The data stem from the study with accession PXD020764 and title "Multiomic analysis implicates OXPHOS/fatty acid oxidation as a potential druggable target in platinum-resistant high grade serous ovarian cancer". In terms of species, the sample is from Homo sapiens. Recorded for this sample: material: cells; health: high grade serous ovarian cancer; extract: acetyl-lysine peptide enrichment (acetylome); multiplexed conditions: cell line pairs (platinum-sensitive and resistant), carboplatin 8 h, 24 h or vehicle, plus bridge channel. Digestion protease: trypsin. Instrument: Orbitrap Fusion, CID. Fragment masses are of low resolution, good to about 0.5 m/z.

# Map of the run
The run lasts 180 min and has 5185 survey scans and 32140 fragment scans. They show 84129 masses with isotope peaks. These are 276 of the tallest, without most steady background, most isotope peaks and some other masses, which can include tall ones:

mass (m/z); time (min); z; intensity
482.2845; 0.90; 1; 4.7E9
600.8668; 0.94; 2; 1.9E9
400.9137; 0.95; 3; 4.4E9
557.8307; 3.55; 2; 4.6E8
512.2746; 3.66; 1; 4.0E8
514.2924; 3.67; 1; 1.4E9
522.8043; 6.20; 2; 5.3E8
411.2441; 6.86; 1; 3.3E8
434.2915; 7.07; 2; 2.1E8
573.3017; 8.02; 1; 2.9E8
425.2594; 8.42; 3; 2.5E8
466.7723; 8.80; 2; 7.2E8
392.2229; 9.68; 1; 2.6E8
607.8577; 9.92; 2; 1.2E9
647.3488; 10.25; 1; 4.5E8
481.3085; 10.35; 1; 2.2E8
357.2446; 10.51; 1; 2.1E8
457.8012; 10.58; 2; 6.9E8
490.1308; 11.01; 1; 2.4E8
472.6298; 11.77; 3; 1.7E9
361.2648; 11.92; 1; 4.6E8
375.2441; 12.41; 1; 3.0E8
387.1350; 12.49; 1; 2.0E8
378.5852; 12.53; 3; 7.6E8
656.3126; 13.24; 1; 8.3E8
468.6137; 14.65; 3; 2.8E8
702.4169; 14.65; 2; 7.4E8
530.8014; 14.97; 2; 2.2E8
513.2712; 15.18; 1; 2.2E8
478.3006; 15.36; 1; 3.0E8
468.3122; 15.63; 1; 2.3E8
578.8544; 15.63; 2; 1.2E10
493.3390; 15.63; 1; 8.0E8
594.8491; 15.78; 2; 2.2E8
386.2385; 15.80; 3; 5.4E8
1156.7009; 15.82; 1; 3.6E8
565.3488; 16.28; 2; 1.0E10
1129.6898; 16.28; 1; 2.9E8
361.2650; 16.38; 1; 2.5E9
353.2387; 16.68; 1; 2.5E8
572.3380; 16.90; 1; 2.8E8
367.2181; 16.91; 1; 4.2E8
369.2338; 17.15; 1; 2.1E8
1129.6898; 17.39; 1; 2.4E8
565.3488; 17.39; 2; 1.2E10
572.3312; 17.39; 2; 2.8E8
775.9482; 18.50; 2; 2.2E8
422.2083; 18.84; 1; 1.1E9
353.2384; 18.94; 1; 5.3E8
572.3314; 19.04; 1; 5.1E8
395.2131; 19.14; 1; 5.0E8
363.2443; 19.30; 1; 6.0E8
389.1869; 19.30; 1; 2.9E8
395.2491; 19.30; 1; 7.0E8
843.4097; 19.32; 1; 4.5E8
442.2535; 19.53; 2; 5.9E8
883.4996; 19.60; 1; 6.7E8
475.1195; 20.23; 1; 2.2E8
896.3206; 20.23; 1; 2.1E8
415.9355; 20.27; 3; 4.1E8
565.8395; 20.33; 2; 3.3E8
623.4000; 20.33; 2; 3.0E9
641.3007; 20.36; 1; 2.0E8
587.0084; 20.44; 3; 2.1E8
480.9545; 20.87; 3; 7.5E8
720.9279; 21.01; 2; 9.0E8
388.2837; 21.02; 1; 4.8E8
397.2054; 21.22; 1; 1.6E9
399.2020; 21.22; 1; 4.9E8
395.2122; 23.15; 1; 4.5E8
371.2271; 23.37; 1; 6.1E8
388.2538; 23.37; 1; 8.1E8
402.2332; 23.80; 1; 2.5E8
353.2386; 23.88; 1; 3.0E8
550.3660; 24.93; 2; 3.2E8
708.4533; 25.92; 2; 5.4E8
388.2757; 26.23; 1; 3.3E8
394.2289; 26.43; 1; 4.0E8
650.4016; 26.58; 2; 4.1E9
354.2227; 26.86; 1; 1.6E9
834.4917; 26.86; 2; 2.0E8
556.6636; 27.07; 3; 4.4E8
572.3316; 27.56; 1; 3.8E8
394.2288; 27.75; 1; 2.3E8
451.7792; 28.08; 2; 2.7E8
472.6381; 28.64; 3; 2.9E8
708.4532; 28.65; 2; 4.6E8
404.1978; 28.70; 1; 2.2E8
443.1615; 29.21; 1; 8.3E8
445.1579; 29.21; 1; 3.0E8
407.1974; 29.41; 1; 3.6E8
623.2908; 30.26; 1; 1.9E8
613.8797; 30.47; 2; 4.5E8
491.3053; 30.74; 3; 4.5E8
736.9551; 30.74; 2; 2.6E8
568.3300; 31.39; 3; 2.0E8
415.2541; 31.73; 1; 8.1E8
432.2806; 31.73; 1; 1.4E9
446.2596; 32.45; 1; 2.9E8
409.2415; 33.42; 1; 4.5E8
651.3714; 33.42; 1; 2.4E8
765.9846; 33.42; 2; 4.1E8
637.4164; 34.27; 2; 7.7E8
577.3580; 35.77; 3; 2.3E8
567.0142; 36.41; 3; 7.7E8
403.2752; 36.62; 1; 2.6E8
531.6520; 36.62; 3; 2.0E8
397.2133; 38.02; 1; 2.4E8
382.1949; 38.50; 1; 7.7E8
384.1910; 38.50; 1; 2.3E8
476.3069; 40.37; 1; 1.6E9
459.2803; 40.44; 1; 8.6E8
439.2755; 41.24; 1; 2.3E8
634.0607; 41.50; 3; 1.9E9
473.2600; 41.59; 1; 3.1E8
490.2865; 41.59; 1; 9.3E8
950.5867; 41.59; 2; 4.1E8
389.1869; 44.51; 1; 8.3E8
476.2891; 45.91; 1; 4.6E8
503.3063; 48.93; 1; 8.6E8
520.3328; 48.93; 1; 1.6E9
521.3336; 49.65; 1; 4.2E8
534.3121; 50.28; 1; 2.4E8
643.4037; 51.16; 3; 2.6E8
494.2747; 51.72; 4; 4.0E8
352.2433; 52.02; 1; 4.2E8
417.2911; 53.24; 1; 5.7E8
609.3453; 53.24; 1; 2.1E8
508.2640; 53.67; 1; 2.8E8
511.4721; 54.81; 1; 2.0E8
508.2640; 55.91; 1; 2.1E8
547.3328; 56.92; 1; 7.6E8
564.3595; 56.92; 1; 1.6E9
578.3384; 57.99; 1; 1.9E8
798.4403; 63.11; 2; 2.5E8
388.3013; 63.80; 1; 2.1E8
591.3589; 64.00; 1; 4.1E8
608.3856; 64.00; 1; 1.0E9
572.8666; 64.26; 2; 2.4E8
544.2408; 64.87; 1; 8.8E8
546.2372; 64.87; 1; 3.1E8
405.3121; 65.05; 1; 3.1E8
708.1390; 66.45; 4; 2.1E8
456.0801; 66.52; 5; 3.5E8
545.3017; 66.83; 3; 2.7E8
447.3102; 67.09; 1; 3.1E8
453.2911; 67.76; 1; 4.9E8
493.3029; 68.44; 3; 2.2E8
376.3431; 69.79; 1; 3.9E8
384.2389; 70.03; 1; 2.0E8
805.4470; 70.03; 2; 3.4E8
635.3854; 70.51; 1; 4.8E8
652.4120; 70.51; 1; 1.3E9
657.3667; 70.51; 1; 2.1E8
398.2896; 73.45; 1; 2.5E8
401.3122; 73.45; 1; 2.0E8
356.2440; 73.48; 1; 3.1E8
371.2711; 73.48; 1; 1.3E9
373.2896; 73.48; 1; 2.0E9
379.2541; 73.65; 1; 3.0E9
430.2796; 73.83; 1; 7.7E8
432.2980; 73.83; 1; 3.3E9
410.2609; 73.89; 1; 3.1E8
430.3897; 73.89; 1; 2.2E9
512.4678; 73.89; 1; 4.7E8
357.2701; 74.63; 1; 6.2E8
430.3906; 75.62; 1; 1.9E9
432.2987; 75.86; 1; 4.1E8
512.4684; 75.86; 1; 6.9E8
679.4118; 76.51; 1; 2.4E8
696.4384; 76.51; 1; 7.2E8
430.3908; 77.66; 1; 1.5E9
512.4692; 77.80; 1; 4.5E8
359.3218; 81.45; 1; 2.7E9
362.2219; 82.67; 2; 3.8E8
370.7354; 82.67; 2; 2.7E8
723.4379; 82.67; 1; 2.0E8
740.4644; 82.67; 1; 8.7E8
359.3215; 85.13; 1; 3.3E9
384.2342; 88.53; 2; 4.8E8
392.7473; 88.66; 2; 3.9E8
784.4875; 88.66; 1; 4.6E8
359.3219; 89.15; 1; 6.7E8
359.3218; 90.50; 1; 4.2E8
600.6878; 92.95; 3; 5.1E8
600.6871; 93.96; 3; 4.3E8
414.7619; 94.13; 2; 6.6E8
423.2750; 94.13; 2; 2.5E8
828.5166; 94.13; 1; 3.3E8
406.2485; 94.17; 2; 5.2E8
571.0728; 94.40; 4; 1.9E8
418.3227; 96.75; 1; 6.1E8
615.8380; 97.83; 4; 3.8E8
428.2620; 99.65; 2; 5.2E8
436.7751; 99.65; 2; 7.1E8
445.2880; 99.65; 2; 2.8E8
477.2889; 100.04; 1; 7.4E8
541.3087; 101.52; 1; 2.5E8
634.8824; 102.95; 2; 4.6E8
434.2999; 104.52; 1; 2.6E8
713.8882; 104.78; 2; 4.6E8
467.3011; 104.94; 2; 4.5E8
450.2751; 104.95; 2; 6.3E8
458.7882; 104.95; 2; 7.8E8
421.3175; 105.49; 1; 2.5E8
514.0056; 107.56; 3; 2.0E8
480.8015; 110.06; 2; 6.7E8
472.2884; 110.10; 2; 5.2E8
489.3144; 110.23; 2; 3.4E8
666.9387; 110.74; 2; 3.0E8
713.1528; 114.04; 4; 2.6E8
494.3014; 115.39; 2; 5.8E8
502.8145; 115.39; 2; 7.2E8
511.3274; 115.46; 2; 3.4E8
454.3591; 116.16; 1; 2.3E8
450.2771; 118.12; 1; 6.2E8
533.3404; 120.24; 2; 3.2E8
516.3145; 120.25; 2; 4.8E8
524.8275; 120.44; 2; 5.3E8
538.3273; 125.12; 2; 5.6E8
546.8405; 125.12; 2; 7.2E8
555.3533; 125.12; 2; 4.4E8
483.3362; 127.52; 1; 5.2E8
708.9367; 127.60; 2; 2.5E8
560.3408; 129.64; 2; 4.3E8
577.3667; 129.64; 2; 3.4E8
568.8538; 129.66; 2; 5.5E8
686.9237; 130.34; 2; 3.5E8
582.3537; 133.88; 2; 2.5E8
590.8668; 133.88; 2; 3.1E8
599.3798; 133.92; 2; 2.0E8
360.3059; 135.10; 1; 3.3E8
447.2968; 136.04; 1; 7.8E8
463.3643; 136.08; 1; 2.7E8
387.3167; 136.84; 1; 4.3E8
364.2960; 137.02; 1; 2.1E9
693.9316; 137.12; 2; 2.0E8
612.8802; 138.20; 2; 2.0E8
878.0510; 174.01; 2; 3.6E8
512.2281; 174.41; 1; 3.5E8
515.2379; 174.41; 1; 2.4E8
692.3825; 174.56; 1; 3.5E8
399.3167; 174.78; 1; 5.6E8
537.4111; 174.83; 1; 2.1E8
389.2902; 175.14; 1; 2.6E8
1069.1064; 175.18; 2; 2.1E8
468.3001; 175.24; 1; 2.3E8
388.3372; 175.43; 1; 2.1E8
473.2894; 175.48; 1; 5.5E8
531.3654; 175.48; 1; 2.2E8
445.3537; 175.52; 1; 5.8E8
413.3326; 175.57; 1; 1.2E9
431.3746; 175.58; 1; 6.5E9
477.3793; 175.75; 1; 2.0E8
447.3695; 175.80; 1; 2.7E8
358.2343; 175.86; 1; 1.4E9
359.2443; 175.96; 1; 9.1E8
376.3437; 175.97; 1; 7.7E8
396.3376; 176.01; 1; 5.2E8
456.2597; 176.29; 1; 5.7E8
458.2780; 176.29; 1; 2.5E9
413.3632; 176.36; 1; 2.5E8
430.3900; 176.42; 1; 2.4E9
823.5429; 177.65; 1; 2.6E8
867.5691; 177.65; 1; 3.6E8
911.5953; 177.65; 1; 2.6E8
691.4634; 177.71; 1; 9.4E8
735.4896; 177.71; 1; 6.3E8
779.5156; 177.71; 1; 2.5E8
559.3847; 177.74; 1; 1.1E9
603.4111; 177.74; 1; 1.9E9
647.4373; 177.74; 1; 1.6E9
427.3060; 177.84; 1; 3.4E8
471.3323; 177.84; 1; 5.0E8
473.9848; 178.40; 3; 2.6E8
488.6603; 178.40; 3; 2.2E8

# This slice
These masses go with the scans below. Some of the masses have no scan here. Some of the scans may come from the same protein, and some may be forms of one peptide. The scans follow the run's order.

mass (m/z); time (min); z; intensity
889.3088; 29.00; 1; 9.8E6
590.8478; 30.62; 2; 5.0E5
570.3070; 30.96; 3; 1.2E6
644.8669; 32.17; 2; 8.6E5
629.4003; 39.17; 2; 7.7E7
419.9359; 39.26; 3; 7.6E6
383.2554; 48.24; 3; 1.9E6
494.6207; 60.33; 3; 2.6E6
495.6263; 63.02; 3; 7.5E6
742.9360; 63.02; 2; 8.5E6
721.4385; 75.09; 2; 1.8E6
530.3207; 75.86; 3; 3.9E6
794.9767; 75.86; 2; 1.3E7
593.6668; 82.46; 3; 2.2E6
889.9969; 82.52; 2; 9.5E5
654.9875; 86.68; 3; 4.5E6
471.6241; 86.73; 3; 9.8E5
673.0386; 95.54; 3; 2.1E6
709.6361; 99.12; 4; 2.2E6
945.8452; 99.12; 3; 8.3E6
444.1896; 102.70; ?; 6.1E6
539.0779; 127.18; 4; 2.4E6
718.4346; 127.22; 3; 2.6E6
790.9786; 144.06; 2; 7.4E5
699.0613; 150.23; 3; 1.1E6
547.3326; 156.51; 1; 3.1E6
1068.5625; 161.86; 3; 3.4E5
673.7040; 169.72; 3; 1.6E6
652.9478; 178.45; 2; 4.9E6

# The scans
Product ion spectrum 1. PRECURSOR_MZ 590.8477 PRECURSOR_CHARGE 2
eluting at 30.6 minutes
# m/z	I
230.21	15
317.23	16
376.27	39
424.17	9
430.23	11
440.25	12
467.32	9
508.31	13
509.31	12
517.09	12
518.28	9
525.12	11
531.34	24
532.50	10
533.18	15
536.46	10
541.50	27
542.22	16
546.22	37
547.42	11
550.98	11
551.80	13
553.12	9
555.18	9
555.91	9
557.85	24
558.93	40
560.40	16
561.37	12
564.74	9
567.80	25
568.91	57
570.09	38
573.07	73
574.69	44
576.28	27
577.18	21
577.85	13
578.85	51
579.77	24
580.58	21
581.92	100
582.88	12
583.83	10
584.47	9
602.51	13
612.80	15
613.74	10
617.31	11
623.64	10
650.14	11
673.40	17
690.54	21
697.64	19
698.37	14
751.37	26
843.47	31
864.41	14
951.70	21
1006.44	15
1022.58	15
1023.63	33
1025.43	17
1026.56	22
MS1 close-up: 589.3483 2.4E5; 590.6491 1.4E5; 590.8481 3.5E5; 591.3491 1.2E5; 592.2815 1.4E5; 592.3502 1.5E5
Possible peptides:
* [+229.1629]-SITAAK[+42.0106]YR | high, 99%
From: Ribosome biogenesis protein BRX1 homolog (BRIX1, Q8TDN6)
What each peak is: 317.23 b1, 376.27 y6^2, 430.23 b2, 508.31 y3, 531.34 b3, 532.50 b3 isotope, 581.92 precursor-18^2, 673.40 b5, 751.37 y6, 843.47 b6, 864.41 y7

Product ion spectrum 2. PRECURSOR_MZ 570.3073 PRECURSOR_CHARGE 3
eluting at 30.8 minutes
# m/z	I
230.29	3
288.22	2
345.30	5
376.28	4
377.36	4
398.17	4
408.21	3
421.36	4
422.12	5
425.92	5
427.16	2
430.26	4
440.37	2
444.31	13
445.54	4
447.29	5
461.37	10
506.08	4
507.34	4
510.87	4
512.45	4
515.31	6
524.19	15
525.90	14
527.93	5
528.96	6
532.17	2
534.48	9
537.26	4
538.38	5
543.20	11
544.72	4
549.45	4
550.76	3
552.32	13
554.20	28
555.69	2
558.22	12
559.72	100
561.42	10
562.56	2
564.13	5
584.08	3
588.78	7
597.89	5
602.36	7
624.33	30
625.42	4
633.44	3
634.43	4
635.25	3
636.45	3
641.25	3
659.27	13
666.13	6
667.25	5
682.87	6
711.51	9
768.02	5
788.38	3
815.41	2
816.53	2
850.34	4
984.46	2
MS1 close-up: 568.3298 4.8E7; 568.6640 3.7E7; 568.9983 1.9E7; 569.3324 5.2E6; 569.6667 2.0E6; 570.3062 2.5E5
Possible peptides:
* [+229.1629]-PAPEPEAEGSAVK[+42.0106]R | high, 99%
From: Myocyte-specific enhancer factor 2D (MEF2D, Q14814)
What each peak is: 345.30 y2, 398.17 b2, 430.26 y8^2, 444.31 y3, 461.37 b7^2, 515.31 y4, 525.90 b8^2, 534.48 y10-18^2, 543.20 y10^2, 554.20 b9^2, 602.36 y5, 624.33 b4, 625.42 b4 isotope, 659.27 y6, 768.02 b13^2, 788.38 y7, 850.34 b6

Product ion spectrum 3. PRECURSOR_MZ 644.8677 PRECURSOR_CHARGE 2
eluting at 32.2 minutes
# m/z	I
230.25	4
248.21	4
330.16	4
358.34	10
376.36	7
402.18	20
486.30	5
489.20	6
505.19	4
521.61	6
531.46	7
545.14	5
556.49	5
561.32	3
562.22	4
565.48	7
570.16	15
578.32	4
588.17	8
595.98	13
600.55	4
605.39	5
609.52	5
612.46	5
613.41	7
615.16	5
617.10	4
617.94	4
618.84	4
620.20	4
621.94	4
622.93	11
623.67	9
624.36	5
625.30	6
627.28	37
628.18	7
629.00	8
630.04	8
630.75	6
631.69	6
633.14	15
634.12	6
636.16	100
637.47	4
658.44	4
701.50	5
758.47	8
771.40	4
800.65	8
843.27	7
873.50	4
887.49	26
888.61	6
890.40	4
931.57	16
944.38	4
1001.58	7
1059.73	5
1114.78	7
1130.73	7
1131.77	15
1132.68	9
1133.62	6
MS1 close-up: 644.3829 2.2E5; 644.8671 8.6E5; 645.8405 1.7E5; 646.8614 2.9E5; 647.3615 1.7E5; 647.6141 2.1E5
Possible peptides:
* [+229.1629]-QMVK[+42.0106]EGGIR | high, 99%
From: Mitochondrial adenyl nucleotide antiporter SLC25A24 (SLC25A24, Q6NUK1)
What each peak is: 330.16 a1, 358.34 b1, 402.18 y4, 489.20 b2, 531.46 y5, 570.16 b3-18, 588.17 b3, 636.16 precursor-18^2, 701.50 y6, 758.47 b4, 800.65 y7, 887.49 b5, 888.61 b5 isotope, 931.57 y8, 1001.58 b7, 1114.78 b8

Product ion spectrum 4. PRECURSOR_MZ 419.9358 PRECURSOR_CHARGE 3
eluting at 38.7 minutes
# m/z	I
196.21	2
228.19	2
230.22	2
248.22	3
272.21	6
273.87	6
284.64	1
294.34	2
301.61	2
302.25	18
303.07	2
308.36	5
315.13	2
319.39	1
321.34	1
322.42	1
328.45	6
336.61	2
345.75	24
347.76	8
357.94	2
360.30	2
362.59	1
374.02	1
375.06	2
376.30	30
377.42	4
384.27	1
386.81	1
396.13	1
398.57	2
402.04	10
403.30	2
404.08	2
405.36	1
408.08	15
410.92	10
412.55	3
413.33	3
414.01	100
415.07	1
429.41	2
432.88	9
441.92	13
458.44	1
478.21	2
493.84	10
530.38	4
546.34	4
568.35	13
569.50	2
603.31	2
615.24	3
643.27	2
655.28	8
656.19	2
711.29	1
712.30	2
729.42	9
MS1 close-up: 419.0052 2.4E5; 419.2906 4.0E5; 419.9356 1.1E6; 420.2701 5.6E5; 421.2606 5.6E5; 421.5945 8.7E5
Possible peptides:
* [+229.1629]-AGPLSGK[+42.0106]K[+229.1629] | high, 99%
From: Probable ATP-dependent RNA helicase DDX5 (DDX5, P17844)
What each peak is: 302.25 y3^2, 345.75 y4^2, 376.30 y1, 377.42 y1 isotope, 402.04 y5^2, 414.01 precursor-18^3, 432.88 b7-18^2, 441.92 b7^2 or y6-18^2, 546.34 y2, 568.35 b4, 569.50 b4 isotope, 655.28 b5, 656.19 b5 isotope, 712.30 b6

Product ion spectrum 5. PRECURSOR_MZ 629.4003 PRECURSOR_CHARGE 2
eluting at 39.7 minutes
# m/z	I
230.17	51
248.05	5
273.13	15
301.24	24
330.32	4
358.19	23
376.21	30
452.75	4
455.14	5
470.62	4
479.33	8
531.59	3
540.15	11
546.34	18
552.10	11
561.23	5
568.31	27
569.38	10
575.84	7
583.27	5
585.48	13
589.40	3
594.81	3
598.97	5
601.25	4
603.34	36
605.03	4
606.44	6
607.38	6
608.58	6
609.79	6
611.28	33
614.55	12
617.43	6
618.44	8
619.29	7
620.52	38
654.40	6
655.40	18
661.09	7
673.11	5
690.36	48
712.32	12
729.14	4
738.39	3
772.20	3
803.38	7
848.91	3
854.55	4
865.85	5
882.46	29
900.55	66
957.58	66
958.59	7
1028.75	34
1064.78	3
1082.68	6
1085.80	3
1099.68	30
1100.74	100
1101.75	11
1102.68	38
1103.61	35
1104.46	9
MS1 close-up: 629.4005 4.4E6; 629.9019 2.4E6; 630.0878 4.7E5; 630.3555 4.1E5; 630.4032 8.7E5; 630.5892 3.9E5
The same neutral mass as scan 4, in a different charge state. Shared peaks include scan 4's b4, b5, b6, y1 and y2.
Possible peptides:
* [+229.1629]-AGPLSGK[+42.0106]K[+229.1629] | high, 99%
From: Probable ATP-dependent RNA helicase DDX5 (DDX5, P17844)
What each peak is: 273.13 a1, 301.24 b1, 330.32 a2, 358.19 b2, 376.21 y1, 455.14 b3, 479.33 y7^2, 546.34 y2, 568.31 b4, 569.38 b4 isotope, 603.34 y3, 620.52 precursor-18^2, 655.40 b5, 690.36 y4, 712.32 b6, 803.38 y5, 854.55 a7, 882.46 b7, 900.55 y6, 957.58 y7, 958.59 y7 isotope

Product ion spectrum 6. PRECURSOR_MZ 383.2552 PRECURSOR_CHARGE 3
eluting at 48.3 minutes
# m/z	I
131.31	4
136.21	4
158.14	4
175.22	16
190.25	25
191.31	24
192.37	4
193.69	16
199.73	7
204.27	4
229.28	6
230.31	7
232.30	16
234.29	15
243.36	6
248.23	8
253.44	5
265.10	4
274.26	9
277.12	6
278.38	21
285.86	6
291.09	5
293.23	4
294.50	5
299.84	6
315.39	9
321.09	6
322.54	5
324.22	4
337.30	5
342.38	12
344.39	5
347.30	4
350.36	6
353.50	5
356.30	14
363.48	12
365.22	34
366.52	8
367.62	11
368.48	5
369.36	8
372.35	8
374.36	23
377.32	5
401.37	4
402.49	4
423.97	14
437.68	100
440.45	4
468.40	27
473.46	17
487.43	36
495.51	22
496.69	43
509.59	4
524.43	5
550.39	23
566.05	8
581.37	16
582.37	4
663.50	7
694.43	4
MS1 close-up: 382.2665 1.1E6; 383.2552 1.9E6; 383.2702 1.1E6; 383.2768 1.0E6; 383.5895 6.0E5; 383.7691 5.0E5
Possible peptides:
* [+229.1629]-RVLLYVR | high, 99%
From: Grainyhead-like protein 2 homolog (GRHL2, Q6ISB3) (or a close relative)
What each peak is: 136.21 immonium Y, 175.22 y1, 193.69 b1^2, 274.26 y2, 356.30 b4^2, 437.68 b5^2, 468.40 b2-17, 487.43 b6^2, 550.39 y4, 581.37 b3-17, 582.37 b3-17 isotope, 663.50 y5

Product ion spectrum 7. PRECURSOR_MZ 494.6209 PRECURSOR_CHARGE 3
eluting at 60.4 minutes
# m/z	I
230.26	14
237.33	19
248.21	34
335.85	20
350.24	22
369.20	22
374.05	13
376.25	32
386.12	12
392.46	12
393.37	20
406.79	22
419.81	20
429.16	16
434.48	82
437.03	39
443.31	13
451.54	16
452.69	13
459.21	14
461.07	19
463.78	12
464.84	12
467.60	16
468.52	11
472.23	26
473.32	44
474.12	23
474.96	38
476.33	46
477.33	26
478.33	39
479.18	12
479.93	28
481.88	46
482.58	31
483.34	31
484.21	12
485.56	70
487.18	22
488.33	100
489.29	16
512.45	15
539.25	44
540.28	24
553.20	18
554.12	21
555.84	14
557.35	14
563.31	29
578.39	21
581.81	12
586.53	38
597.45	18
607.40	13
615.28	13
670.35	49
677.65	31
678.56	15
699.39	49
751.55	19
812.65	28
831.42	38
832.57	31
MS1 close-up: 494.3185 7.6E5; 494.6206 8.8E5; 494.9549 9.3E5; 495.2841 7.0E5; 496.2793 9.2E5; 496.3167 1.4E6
Possible peptides:
* [+229.1629]-EGK[+42.0106]LIMGIGHR | fairly high, 95%
From: ATP-citrate synthase (ACLY, P53396)
What each peak is: 335.85 y6^2, 350.24 b4^2, 369.20 y3, 392.46 y7^2, 406.79 b5^2, 472.23 b6^2, 539.25 y5, 557.35 b8^2, 670.35 y6, 699.39 b4, 812.65 b5

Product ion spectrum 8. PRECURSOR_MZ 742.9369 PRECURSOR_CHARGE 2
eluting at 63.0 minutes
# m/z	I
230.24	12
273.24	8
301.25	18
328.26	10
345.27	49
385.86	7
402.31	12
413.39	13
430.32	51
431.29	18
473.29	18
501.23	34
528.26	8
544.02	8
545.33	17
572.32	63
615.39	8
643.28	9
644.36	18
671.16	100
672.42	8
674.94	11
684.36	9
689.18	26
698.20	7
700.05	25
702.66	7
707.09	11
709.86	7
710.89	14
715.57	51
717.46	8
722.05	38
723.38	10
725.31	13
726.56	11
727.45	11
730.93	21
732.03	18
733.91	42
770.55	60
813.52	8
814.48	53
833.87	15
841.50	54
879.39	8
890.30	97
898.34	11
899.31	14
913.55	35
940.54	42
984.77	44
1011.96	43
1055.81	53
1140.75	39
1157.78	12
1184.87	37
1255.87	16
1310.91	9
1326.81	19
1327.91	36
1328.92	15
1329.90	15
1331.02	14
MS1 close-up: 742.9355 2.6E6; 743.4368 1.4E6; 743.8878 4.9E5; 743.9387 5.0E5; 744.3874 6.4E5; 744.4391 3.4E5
Possible peptides:
* [+229.1629]-AEAAVVAVAEK[+42.0106]R | high, 99%
From: Selenoprotein H (SELENOH, Q8IZQ5)
What each peak is: 273.24 a1, 301.25 b1, 328.26 y2-17, 345.27 y2, 402.31 a2, 430.32 b2, 431.29 b2 isotope, 473.29 a3, 501.23 b3, 545.33 y4, 572.32 b4, 644.36 y5, 715.57 y6, 733.91 precursor-18^2, 770.55 b6, 813.52 a7, 814.48 y7, 841.50 b7, 913.55 y8, 940.54 b8, 984.77 y9, 1055.81 y10, 1140.75 b10, 1184.87 y11, 1310.91 b11

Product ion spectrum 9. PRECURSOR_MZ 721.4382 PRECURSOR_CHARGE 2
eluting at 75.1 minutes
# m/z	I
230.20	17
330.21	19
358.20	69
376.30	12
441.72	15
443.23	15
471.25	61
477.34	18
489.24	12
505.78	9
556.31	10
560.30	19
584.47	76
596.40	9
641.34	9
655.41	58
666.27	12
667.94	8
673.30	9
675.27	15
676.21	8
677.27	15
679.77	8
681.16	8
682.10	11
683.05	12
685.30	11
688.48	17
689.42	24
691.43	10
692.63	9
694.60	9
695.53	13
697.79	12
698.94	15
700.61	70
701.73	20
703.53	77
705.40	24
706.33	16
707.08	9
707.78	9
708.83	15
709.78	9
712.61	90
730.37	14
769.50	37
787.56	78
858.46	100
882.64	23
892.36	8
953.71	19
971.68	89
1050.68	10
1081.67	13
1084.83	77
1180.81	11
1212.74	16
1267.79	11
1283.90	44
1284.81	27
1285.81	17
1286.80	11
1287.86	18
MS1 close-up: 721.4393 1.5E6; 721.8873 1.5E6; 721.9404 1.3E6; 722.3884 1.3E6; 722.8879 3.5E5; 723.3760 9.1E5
Possible peptides:
* [+229.1629]-QLLAGGIAGAVSR | high, 99%
From: Mitochondrial adenyl nucleotide antiporter SLC25A24 (SLC25A24, Q6NUK1)
What each peak is: 330.21 a1, 358.20 b1, 443.23 a2, 471.25 b2, 489.24 y5, 556.31 a3, 560.30 y6, 584.47 b3, 655.41 b4, 673.30 y7, 694.60 b5-18, 695.53 b5-17, 730.37 y8, 769.50 b6, 787.56 y9, 858.46 y10, 882.64 b7, 953.71 b8, 971.68 y11, 1081.67 b10, 1084.83 y12, 1180.81 b11, 1267.79 b12

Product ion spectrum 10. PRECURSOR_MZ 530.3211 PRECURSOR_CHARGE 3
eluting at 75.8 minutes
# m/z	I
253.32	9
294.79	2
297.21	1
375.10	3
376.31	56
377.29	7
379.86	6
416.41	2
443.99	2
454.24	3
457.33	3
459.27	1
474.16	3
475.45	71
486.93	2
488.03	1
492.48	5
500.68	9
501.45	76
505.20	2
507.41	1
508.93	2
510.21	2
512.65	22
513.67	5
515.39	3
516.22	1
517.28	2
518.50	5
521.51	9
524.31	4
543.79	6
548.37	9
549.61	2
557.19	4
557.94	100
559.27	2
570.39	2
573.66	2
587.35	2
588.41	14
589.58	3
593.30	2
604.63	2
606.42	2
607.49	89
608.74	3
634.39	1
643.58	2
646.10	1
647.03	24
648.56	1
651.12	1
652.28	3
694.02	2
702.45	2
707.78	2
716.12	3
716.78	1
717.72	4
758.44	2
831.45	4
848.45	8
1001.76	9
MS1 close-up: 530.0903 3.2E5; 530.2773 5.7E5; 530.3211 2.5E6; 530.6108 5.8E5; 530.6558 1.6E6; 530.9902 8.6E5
Possible peptides:
* [+229.1629]-FGNPGEK[+42.0106]LVK[+229.1629] | high, 99%
From: Probable ATP-dependent RNA helicase DDX5 (DDX5, P17844)
What each peak is: 376.31 y1, 377.29 b1, 457.33 y2-18, 475.45 y2, 501.45 b7^2, 512.65 y7-18^2, 521.51 y7^2, 548.37 b3, 557.94 b8^2, 588.41 y3, 589.58 y3 isotope, 702.45 b5, 831.45 b6, 1001.76 b7

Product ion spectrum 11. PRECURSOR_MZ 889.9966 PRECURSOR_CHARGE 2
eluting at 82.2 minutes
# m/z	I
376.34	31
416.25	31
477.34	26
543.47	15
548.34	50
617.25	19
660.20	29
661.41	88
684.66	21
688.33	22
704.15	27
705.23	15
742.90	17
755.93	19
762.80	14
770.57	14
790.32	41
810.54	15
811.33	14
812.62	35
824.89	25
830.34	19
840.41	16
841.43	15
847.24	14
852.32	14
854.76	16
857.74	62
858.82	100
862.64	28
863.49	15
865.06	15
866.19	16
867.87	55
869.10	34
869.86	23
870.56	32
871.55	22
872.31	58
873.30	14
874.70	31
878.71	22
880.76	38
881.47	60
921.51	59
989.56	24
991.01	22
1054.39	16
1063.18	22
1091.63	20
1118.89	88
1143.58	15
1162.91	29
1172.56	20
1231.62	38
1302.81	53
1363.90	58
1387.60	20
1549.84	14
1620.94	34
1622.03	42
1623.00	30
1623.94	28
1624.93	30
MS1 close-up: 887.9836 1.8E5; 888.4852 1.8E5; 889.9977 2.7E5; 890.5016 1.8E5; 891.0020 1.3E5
Possible peptides:
* [+229.1629]-WSNAK[+42.0106]MEIATK[+229.1629] | high, 99%
From: Inorganic pyrophosphatase (PPA1, Q15181)
What each peak is: 376.34 y1, 416.25 b1, 477.34 y2, 548.34 y3, 617.25 b3, 661.41 y4, 688.33 b4, 790.32 y5, 840.41 b5-18, 880.76 precursor-18^2, 921.51 y6, 989.56 b6, 1091.63 y7, 1162.91 y8, 1231.62 b8, 1302.81 b9, 1363.90 y10

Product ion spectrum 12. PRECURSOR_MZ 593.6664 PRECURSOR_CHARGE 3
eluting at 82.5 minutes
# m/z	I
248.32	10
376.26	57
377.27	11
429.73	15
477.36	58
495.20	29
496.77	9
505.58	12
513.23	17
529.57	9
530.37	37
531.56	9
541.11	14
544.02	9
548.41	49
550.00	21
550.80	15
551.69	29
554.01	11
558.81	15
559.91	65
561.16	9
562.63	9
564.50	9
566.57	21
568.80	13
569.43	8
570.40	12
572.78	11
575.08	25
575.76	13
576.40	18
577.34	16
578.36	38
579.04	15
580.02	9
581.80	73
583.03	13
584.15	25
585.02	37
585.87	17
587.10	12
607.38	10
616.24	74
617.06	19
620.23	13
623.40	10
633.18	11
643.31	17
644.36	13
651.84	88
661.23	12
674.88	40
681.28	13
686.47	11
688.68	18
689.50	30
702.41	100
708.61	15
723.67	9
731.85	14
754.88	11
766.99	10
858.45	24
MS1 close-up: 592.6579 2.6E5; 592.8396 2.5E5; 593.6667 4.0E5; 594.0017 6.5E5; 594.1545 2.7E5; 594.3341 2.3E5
The same neutral mass as scan 11, in a different charge state and at about the same time. Recurring here: that scan's y1, y2 and y3.
Possible peptides:
* [+229.1629]-WSNAK[+42.0106]MEIATK[+229.1629] | high, 99%
From: Inorganic pyrophosphatase (PPA1, Q15181)
What each peak is: 376.26 y1, 377.27 y1 isotope, 429.73 b5^2, 477.36 y2, 495.20 b6^2, 530.37 y3-18, 531.56 y3-18 isotope, 548.41 y3, 559.91 b7^2, 581.80 y8^2, 616.24 b8^2, 651.84 b9^2, 702.41 b10^2, 858.45 b5

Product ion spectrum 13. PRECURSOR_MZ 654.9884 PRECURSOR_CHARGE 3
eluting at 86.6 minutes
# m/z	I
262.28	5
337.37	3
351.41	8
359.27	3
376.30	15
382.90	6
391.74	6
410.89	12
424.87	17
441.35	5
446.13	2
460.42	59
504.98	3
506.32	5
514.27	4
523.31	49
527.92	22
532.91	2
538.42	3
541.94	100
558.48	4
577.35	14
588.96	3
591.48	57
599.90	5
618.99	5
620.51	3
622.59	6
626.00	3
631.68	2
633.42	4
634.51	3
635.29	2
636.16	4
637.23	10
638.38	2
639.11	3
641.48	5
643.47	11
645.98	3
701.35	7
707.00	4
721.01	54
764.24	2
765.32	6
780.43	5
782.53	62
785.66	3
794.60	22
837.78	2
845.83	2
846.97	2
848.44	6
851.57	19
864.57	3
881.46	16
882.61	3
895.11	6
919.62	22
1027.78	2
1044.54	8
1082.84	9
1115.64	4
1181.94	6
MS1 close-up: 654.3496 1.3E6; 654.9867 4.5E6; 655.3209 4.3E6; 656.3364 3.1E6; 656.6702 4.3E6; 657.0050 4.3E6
Possible peptides:
* [+229.1629]-HGNYFAYVQMFNSR | high, 99%
From: Nucleolar protein 11 (NOL11, Q9H8H0)
What each peak is: 351.41 b4^2, 359.27 y3-17, 376.30 y3, 424.87 b5^2, 441.35 y7^2, 460.42 b6^2, 506.32 y4-17, 523.31 y4, 538.42 b3, 541.94 b7^2, 558.48 y9^2, 591.48 b8^2, 637.23 y5-17, 638.38 y5-17 isotope, 701.35 b4, 721.01 b10^2, 782.53 y6, 794.60 b11^2, 848.44 b5, 851.57 b12^2, 881.46 y7, 882.61 y7 isotope, 895.11 b13^2, 919.62 b6, 1044.54 y8, 1082.84 b7, 1115.64 y9

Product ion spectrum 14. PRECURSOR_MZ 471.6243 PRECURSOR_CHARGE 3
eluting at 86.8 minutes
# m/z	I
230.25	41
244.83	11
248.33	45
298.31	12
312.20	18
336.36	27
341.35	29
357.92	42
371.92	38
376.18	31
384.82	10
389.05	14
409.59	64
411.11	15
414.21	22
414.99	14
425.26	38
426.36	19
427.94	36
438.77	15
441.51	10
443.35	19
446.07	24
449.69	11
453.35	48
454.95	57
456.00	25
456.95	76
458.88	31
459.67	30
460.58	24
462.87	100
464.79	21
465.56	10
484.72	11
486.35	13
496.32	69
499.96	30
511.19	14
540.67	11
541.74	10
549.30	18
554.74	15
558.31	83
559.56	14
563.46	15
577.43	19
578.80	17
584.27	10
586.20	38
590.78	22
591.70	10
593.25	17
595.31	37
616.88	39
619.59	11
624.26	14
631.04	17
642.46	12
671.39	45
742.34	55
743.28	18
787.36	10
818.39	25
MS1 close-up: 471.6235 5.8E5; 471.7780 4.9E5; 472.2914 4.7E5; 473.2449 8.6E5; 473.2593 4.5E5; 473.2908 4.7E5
Possible peptides:
* [+229.1629]-TNIIFVAIHR | high, 99%
From: Metalloreductase STEAP2 (STEAP2, Q8NFT2)
What each peak is: 298.31 y5^2, 312.20 y2, 371.92 y6^2, 409.59 b5^2, 425.26 y3, 484.72 y8^2, 496.32 y4, 558.31 b3, 595.31 y5, 671.39 b4, 742.34 y6, 743.28 y6 isotope, 818.39 b5

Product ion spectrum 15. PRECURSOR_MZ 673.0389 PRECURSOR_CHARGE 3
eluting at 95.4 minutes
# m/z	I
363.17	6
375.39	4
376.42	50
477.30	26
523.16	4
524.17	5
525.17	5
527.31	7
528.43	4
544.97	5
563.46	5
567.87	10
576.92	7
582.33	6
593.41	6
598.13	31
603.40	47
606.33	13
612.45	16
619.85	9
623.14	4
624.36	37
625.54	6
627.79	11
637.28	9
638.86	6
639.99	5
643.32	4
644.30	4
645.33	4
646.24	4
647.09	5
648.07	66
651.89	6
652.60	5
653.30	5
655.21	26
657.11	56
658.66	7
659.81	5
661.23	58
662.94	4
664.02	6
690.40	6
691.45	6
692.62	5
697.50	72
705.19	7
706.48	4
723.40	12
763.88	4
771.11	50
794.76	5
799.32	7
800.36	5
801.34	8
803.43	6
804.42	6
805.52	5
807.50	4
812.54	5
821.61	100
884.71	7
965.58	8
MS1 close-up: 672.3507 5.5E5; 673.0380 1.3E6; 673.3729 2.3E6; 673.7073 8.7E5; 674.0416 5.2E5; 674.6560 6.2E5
Possible peptides:
* [+229.1629]-ANSTDYGLTAAVFTK[+229.1629] | fairly high, 90%
From: Retinaldehyde dehydrogenase 3 (ALDH1A3, P47895)
What each peak is: 376.42 y1, 477.30 y2, 567.87 b9-18^2, 603.40 b4 or b10-18^2, 606.33 y3-18, 612.45 b10^2, 624.36 y3, 625.54 y3 isotope, 648.07 b11^2, 697.50 b12^2, 723.40 y4, 771.11 b13^2, 821.61 b14^2

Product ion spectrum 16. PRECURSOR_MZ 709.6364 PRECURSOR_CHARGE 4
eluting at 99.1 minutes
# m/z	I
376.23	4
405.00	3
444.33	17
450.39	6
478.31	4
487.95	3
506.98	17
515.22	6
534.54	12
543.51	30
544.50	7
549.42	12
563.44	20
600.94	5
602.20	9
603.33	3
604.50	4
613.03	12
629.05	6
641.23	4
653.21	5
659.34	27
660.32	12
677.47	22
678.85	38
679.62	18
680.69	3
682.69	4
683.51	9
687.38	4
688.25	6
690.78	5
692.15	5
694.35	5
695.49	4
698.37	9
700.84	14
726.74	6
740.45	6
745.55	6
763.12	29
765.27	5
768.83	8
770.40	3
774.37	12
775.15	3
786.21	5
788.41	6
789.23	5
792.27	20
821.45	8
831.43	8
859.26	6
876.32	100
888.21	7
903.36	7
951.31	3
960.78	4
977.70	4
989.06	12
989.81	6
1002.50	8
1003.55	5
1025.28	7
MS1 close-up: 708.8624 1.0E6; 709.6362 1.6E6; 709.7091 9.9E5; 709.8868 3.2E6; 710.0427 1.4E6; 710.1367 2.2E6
Against scan 2, the neutral mass is about 1126.62 Da heavier. The peaks in common include that scan's y3, y4, y5, y6, y7 and y10^2.
Possible peptides:
* [+229.1629]-GDFGPTLGLLRPAPEPEAEGSAVK[+42.0106]R | high, 99%
From: Myocyte-specific enhancer factor 2D (MEF2D, Q14814)
What each peak is: 444.33 y3, 515.22 y4, 543.51 y10^2, 549.42 b3, 602.20 y5, 603.33 y5 isotope, 659.34 y6, 660.32 y6 isotope, 678.85 b11^2, 740.45 y14^2, 763.12 b13^2, 770.40 y7-18, 788.41 y7, 876.32 b15^2, 989.06 b17^2

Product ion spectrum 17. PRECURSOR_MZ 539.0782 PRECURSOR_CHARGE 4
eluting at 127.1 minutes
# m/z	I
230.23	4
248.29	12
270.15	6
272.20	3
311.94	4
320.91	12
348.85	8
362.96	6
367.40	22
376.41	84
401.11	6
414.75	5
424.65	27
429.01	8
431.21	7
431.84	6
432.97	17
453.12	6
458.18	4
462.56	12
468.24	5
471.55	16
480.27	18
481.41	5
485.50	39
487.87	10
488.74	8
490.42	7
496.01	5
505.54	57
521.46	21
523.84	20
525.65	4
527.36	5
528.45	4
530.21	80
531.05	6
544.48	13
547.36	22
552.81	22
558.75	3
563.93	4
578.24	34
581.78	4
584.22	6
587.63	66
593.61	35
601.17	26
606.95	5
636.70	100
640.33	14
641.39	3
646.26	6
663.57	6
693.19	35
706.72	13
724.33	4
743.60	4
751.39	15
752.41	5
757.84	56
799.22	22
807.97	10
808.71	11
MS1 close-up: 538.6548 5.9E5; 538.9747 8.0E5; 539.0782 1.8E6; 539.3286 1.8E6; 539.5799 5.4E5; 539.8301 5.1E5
Possible peptides:
* [+229.1629]-IHPFHILIALETYK[+229.1629] | high, 99%
From: RNA-binding protein RO60 (RO60, P10155)
What each peak is: 320.91 y3^2, 376.41 y1, 480.27 b2, 481.41 b2 isotope, 487.87 b6^2, 505.54 b11^3, 544.48 b7^2, 593.61 b13^3, 601.17 b8^2, 636.70 b9^2, 640.33 y3, 641.39 y3 isotope, 693.19 b10^2, 724.33 b4, 751.39 y4-18, 757.84 b11^2, 799.22 b12-18^2, 807.97 b12^2

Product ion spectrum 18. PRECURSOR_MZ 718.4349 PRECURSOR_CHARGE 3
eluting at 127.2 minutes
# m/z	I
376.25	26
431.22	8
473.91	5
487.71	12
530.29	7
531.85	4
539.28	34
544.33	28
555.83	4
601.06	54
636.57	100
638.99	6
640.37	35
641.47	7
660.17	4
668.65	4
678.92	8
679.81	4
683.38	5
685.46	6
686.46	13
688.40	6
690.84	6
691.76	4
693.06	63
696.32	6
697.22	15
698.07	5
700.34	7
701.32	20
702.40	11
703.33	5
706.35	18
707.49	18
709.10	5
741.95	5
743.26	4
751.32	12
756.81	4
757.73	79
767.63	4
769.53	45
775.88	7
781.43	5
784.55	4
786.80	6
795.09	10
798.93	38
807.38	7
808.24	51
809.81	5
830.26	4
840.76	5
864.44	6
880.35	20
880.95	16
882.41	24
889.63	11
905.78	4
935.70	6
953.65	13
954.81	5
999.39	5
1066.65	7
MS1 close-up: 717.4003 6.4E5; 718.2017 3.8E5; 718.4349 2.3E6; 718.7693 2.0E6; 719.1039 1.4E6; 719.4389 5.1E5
The same neutral mass as scan 17, at another charge and at about the same time. Recurring here: scan 17's b7^2, b8^2, b9^2, b10^2, b11^2, b12^2, y1 and y3.
Possible peptides:
* [+229.1629]-IHPFHILIALETYK[+229.1629] | high, 99%
From: RNA-binding protein RO60 (RO60, P10155)
What each peak is: 376.25 y1, 487.71 b6^2, 539.28 y2, 544.33 b7^2, 601.06 b8^2, 636.57 b9^2, 640.37 y3, 641.47 y3 isotope, 693.06 b10^2, 706.35 b4-18 or y10-18^2, 751.32 y4-18, 757.73 b11^2, 769.53 y4, 798.93 b12-18^2, 808.24 b12^2, 864.44 y5-18, 882.41 y5, 889.63 b13^2, 953.65 y6, 954.81 y6 isotope, 1066.65 y7

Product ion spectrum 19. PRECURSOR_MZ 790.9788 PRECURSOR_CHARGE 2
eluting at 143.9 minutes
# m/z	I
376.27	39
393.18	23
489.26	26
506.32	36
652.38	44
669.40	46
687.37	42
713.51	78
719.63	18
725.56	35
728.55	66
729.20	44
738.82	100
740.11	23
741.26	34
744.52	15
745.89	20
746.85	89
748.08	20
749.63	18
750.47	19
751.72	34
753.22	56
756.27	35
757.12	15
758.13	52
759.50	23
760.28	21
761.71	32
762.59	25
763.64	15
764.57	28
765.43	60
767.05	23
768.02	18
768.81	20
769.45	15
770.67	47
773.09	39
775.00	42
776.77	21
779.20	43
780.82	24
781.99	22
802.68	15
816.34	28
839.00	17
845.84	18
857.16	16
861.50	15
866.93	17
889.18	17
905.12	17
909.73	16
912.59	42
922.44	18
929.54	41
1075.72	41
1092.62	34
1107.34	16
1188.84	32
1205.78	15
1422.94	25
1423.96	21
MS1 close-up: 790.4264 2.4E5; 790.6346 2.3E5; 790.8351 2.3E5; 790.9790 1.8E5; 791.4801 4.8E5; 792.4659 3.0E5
Possible peptides:
* [+229.1629]-YLYFLYLK[+229.1629] | high, 99%
From: Nucleolar protein 11 (NOL11, Q9H8H0)
What each peak is: 376.27 y1, 393.18 b1, 489.26 y2, 506.32 b2, 652.38 y3, 669.40 b3, 765.43 y4, 816.34 b4, 912.59 y5, 929.54 b5, 1075.72 y6, 1092.62 b6, 1188.84 y7, 1205.78 b7

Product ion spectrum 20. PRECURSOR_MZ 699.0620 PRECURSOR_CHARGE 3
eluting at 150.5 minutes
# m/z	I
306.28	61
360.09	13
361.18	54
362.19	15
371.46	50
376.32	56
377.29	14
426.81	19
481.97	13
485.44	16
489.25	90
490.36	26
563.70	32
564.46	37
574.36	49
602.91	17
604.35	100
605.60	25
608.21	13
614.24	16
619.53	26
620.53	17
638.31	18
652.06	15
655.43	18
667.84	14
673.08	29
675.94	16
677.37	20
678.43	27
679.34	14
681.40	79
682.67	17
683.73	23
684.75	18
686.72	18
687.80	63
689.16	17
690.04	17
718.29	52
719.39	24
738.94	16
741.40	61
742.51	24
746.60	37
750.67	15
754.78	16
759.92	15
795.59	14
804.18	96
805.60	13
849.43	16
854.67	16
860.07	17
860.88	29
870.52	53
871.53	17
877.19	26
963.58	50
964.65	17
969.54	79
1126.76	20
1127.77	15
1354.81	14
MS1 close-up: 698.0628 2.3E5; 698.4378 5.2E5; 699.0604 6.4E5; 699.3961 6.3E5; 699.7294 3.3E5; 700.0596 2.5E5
Possible peptides:
* [+229.1629]-IYIVMNYVEHDLK[+229.1629] | high, 99%
From: Cyclin-dependent kinase 11A (CDK11A, Q9UQ88) (or a close relative)
What each peak is: 371.46 y4^2, 376.32 y1, 377.29 y1 isotope, 485.44 y6^2, 489.25 y2, 490.36 y2 isotope, 563.70 b7^2, 604.35 y3, 619.53 b3, 738.94 y10^2, 741.40 y4, 742.51 y4 isotope, 746.60 b10^2, 795.59 y11^2, 804.18 b11^2, 849.43 b5, 870.52 y5, 871.53 y5 isotope, 877.19 y12^2, 963.58 b6, 964.65 b6 isotope, 969.54 y6, 1354.81 b9

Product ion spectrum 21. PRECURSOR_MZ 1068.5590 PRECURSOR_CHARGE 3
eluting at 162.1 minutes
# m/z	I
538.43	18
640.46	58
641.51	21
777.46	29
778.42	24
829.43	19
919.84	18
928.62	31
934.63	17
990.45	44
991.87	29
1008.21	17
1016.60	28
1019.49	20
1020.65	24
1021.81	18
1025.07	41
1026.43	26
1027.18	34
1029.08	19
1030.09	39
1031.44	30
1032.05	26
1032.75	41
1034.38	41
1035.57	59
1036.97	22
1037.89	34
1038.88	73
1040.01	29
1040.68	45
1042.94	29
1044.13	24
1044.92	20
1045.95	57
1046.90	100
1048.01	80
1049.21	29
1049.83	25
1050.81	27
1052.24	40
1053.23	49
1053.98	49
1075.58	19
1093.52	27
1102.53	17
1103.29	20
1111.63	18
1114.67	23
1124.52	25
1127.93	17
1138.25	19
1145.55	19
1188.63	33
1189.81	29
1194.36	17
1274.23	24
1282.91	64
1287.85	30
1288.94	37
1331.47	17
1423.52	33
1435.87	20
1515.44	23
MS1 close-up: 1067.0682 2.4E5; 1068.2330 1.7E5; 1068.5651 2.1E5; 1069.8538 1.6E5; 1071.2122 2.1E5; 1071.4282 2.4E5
Possible peptides:
* [+229.1629]-TNTPADVFIVFTDN[+0.9840]ETFAGGVHPAIALR | low, 60%
From: RNA-binding protein RO60 (RO60, P10155), if the peptide is right
What each peak is: 640.46 y6, 641.51 y6 isotope, 777.46 y7 or y15^2, 829.43 b6, 928.62 b7, 990.45 y10, 1075.58 b8, 1282.91 b22^2, 1287.85 b10, 1331.47 b23^2, 1423.52 b25^2, 1515.44 b27^2

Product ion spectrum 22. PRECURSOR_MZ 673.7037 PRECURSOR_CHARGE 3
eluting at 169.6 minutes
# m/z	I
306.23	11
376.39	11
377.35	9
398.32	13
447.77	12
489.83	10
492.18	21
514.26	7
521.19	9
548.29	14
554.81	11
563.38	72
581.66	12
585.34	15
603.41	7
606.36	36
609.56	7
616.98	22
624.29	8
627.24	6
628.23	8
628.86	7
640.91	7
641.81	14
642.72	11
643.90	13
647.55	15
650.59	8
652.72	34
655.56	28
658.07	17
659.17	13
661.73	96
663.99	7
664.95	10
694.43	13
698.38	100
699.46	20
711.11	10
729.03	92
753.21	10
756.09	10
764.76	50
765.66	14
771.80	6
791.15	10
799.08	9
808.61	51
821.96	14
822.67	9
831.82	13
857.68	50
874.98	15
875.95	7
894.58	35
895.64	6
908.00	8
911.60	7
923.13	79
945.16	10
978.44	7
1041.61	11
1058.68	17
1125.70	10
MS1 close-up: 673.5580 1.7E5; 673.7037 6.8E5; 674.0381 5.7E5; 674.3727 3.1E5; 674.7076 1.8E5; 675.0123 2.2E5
Possible peptides:
* [+229.1629]-EILIPVFK[+42.0106]NMADAMR | high, 99%
From: ATP-citrate synthase (ACLY, P53396)
What each peak is: 306.23 y2, 489.83 y8^2, 492.18 y4, 563.38 y9^2 or y5, 585.34 b3, 606.36 b8^2, 661.73 y11^2, 694.43 y6, 698.38 b4, 699.46 b4 isotope, 729.03 b10^2, 764.76 b11^2, 821.96 b12^2 or y14-18^2, 857.68 b13^2, 894.58 b6, 895.64 b6 isotope, 923.13 b14^2, 978.44 y8, 1041.61 b7

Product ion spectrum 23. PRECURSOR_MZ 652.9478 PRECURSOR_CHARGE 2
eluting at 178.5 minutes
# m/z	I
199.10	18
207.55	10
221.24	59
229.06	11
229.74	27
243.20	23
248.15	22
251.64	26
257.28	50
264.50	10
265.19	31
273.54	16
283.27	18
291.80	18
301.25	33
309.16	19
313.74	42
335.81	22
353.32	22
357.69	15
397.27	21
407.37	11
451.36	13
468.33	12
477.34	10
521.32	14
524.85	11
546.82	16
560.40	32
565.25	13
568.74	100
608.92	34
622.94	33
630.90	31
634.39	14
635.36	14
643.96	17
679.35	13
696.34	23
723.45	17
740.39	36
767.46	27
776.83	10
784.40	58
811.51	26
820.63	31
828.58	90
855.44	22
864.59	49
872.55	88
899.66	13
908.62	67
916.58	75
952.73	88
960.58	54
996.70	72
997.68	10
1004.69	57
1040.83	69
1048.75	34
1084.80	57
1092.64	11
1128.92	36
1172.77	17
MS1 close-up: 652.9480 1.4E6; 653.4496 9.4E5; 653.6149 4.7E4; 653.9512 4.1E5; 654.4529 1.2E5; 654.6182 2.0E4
Possible peptides: none found

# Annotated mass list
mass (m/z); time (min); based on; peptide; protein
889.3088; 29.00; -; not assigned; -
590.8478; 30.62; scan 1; [+229.1629]-SITAAK[+42.0106]YR; BRIX1
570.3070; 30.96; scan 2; [+229.1629]-PAPEPEAEGSAVK[+42.0106]R; MEF2D
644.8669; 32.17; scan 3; [+229.1629]-QMVK[+42.0106]EGGIR; SLC25A24
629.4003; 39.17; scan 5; [+229.1629]-AGPLSGK[+42.0106]K[+229.1629]; DDX5
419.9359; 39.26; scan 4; [+229.1629]-AGPLSGK[+42.0106]K[+229.1629]; DDX5
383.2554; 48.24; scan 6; [+229.1629]-RVLLYVR; GRHL2 (or a close relative)
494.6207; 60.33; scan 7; [+229.1629]-EGK[+42.0106]LIMGIGHR; ACLY
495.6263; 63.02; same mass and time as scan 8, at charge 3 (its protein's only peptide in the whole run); [+229.1629]-AEAAVVAVAEK[+42.0106]R; SELENOH (rests on one peptide)
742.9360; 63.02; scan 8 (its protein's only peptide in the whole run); [+229.1629]-AEAAVVAVAEK[+42.0106]R; SELENOH (rests on one peptide)
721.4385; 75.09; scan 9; [+229.1629]-QLLAGGIAGAVSR; SLC25A24
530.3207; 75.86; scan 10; [+229.1629]-FGNPGEK[+42.0106]LVK[+229.1629]; DDX5
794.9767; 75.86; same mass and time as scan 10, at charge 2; [+229.1629]-FGNPGEK[+42.0106]LVK[+229.1629]; DDX5
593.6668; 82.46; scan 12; [+229.1629]-WSNAK[+42.0106]MEIATK[+229.1629]; PPA1
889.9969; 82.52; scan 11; [+229.1629]-WSNAK[+42.0106]MEIATK[+229.1629]; PPA1
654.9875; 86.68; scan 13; [+229.1629]-HGNYFAYVQMFNSR; NOL11
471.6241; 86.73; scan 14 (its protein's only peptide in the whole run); [+229.1629]-TNIIFVAIHR; STEAP2 (rests on one peptide)
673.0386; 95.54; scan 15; [+229.1629]-ANSTDYGLTAAVFTK[+229.1629]; ALDH1A3
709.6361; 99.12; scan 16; [+229.1629]-GDFGPTLGLLRPAPEPEAEGSAVK[+42.0106]R; MEF2D
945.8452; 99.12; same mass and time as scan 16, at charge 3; [+229.1629]-GDFGPTLGLLRPAPEPEAEGSAVK[+42.0106]R; MEF2D
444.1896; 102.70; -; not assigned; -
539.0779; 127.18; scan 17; [+229.1629]-IHPFHILIALETYK[+229.1629]; RO60
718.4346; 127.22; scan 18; [+229.1629]-IHPFHILIALETYK[+229.1629]; RO60
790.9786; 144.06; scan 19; [+229.1629]-YLYFLYLK[+229.1629]; NOL11
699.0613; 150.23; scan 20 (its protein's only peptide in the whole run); [+229.1629]-IYIVMNYVEHDLK[+229.1629]; CDK11A (or a close relative) (rests on one peptide)
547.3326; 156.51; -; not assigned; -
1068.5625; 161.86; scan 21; [+229.1629]-TNTPADVFIVFTDN[+0.9840]ETFAGGVHPAIALR (uncertain); RO60, if the peptide is right
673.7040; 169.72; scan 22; [+229.1629]-EILIPVFK[+42.0106]NMADAMR; ACLY
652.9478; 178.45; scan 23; not assigned; -

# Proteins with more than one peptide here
- Scans 2 and 16: 2 peptides of Myocyte-specific enhancer factor 2D (MEF2D, Q14814). These scans cover residues 488-512 of its 521 residues.
- Scans 3 and 9: 2 peptides of Mitochondrial adenyl nucleotide antiporter SLC25A24 (SLC25A24, Q6NUK1). These scans cover residues 197-209 and 240-248 of its 477 residues.
- Scans 4, 5 and 10: 2 peptides of Probable ATP-dependent RNA helicase DDX5 (DDX5, P17844). These scans cover residues 26-43 of its 614 residues.
- Scans 7 and 22: 2 peptides of ATP-citrate synthase (ACLY, P53396). These scans cover residues 547-561 and 966-976 of its 1101 residues.
- Scans 13 and 19: 2 peptides of Nucleolar protein 11 (NOL11, Q9H8H0). These scans cover residues 174-187 and 619-626 of its 719 residues.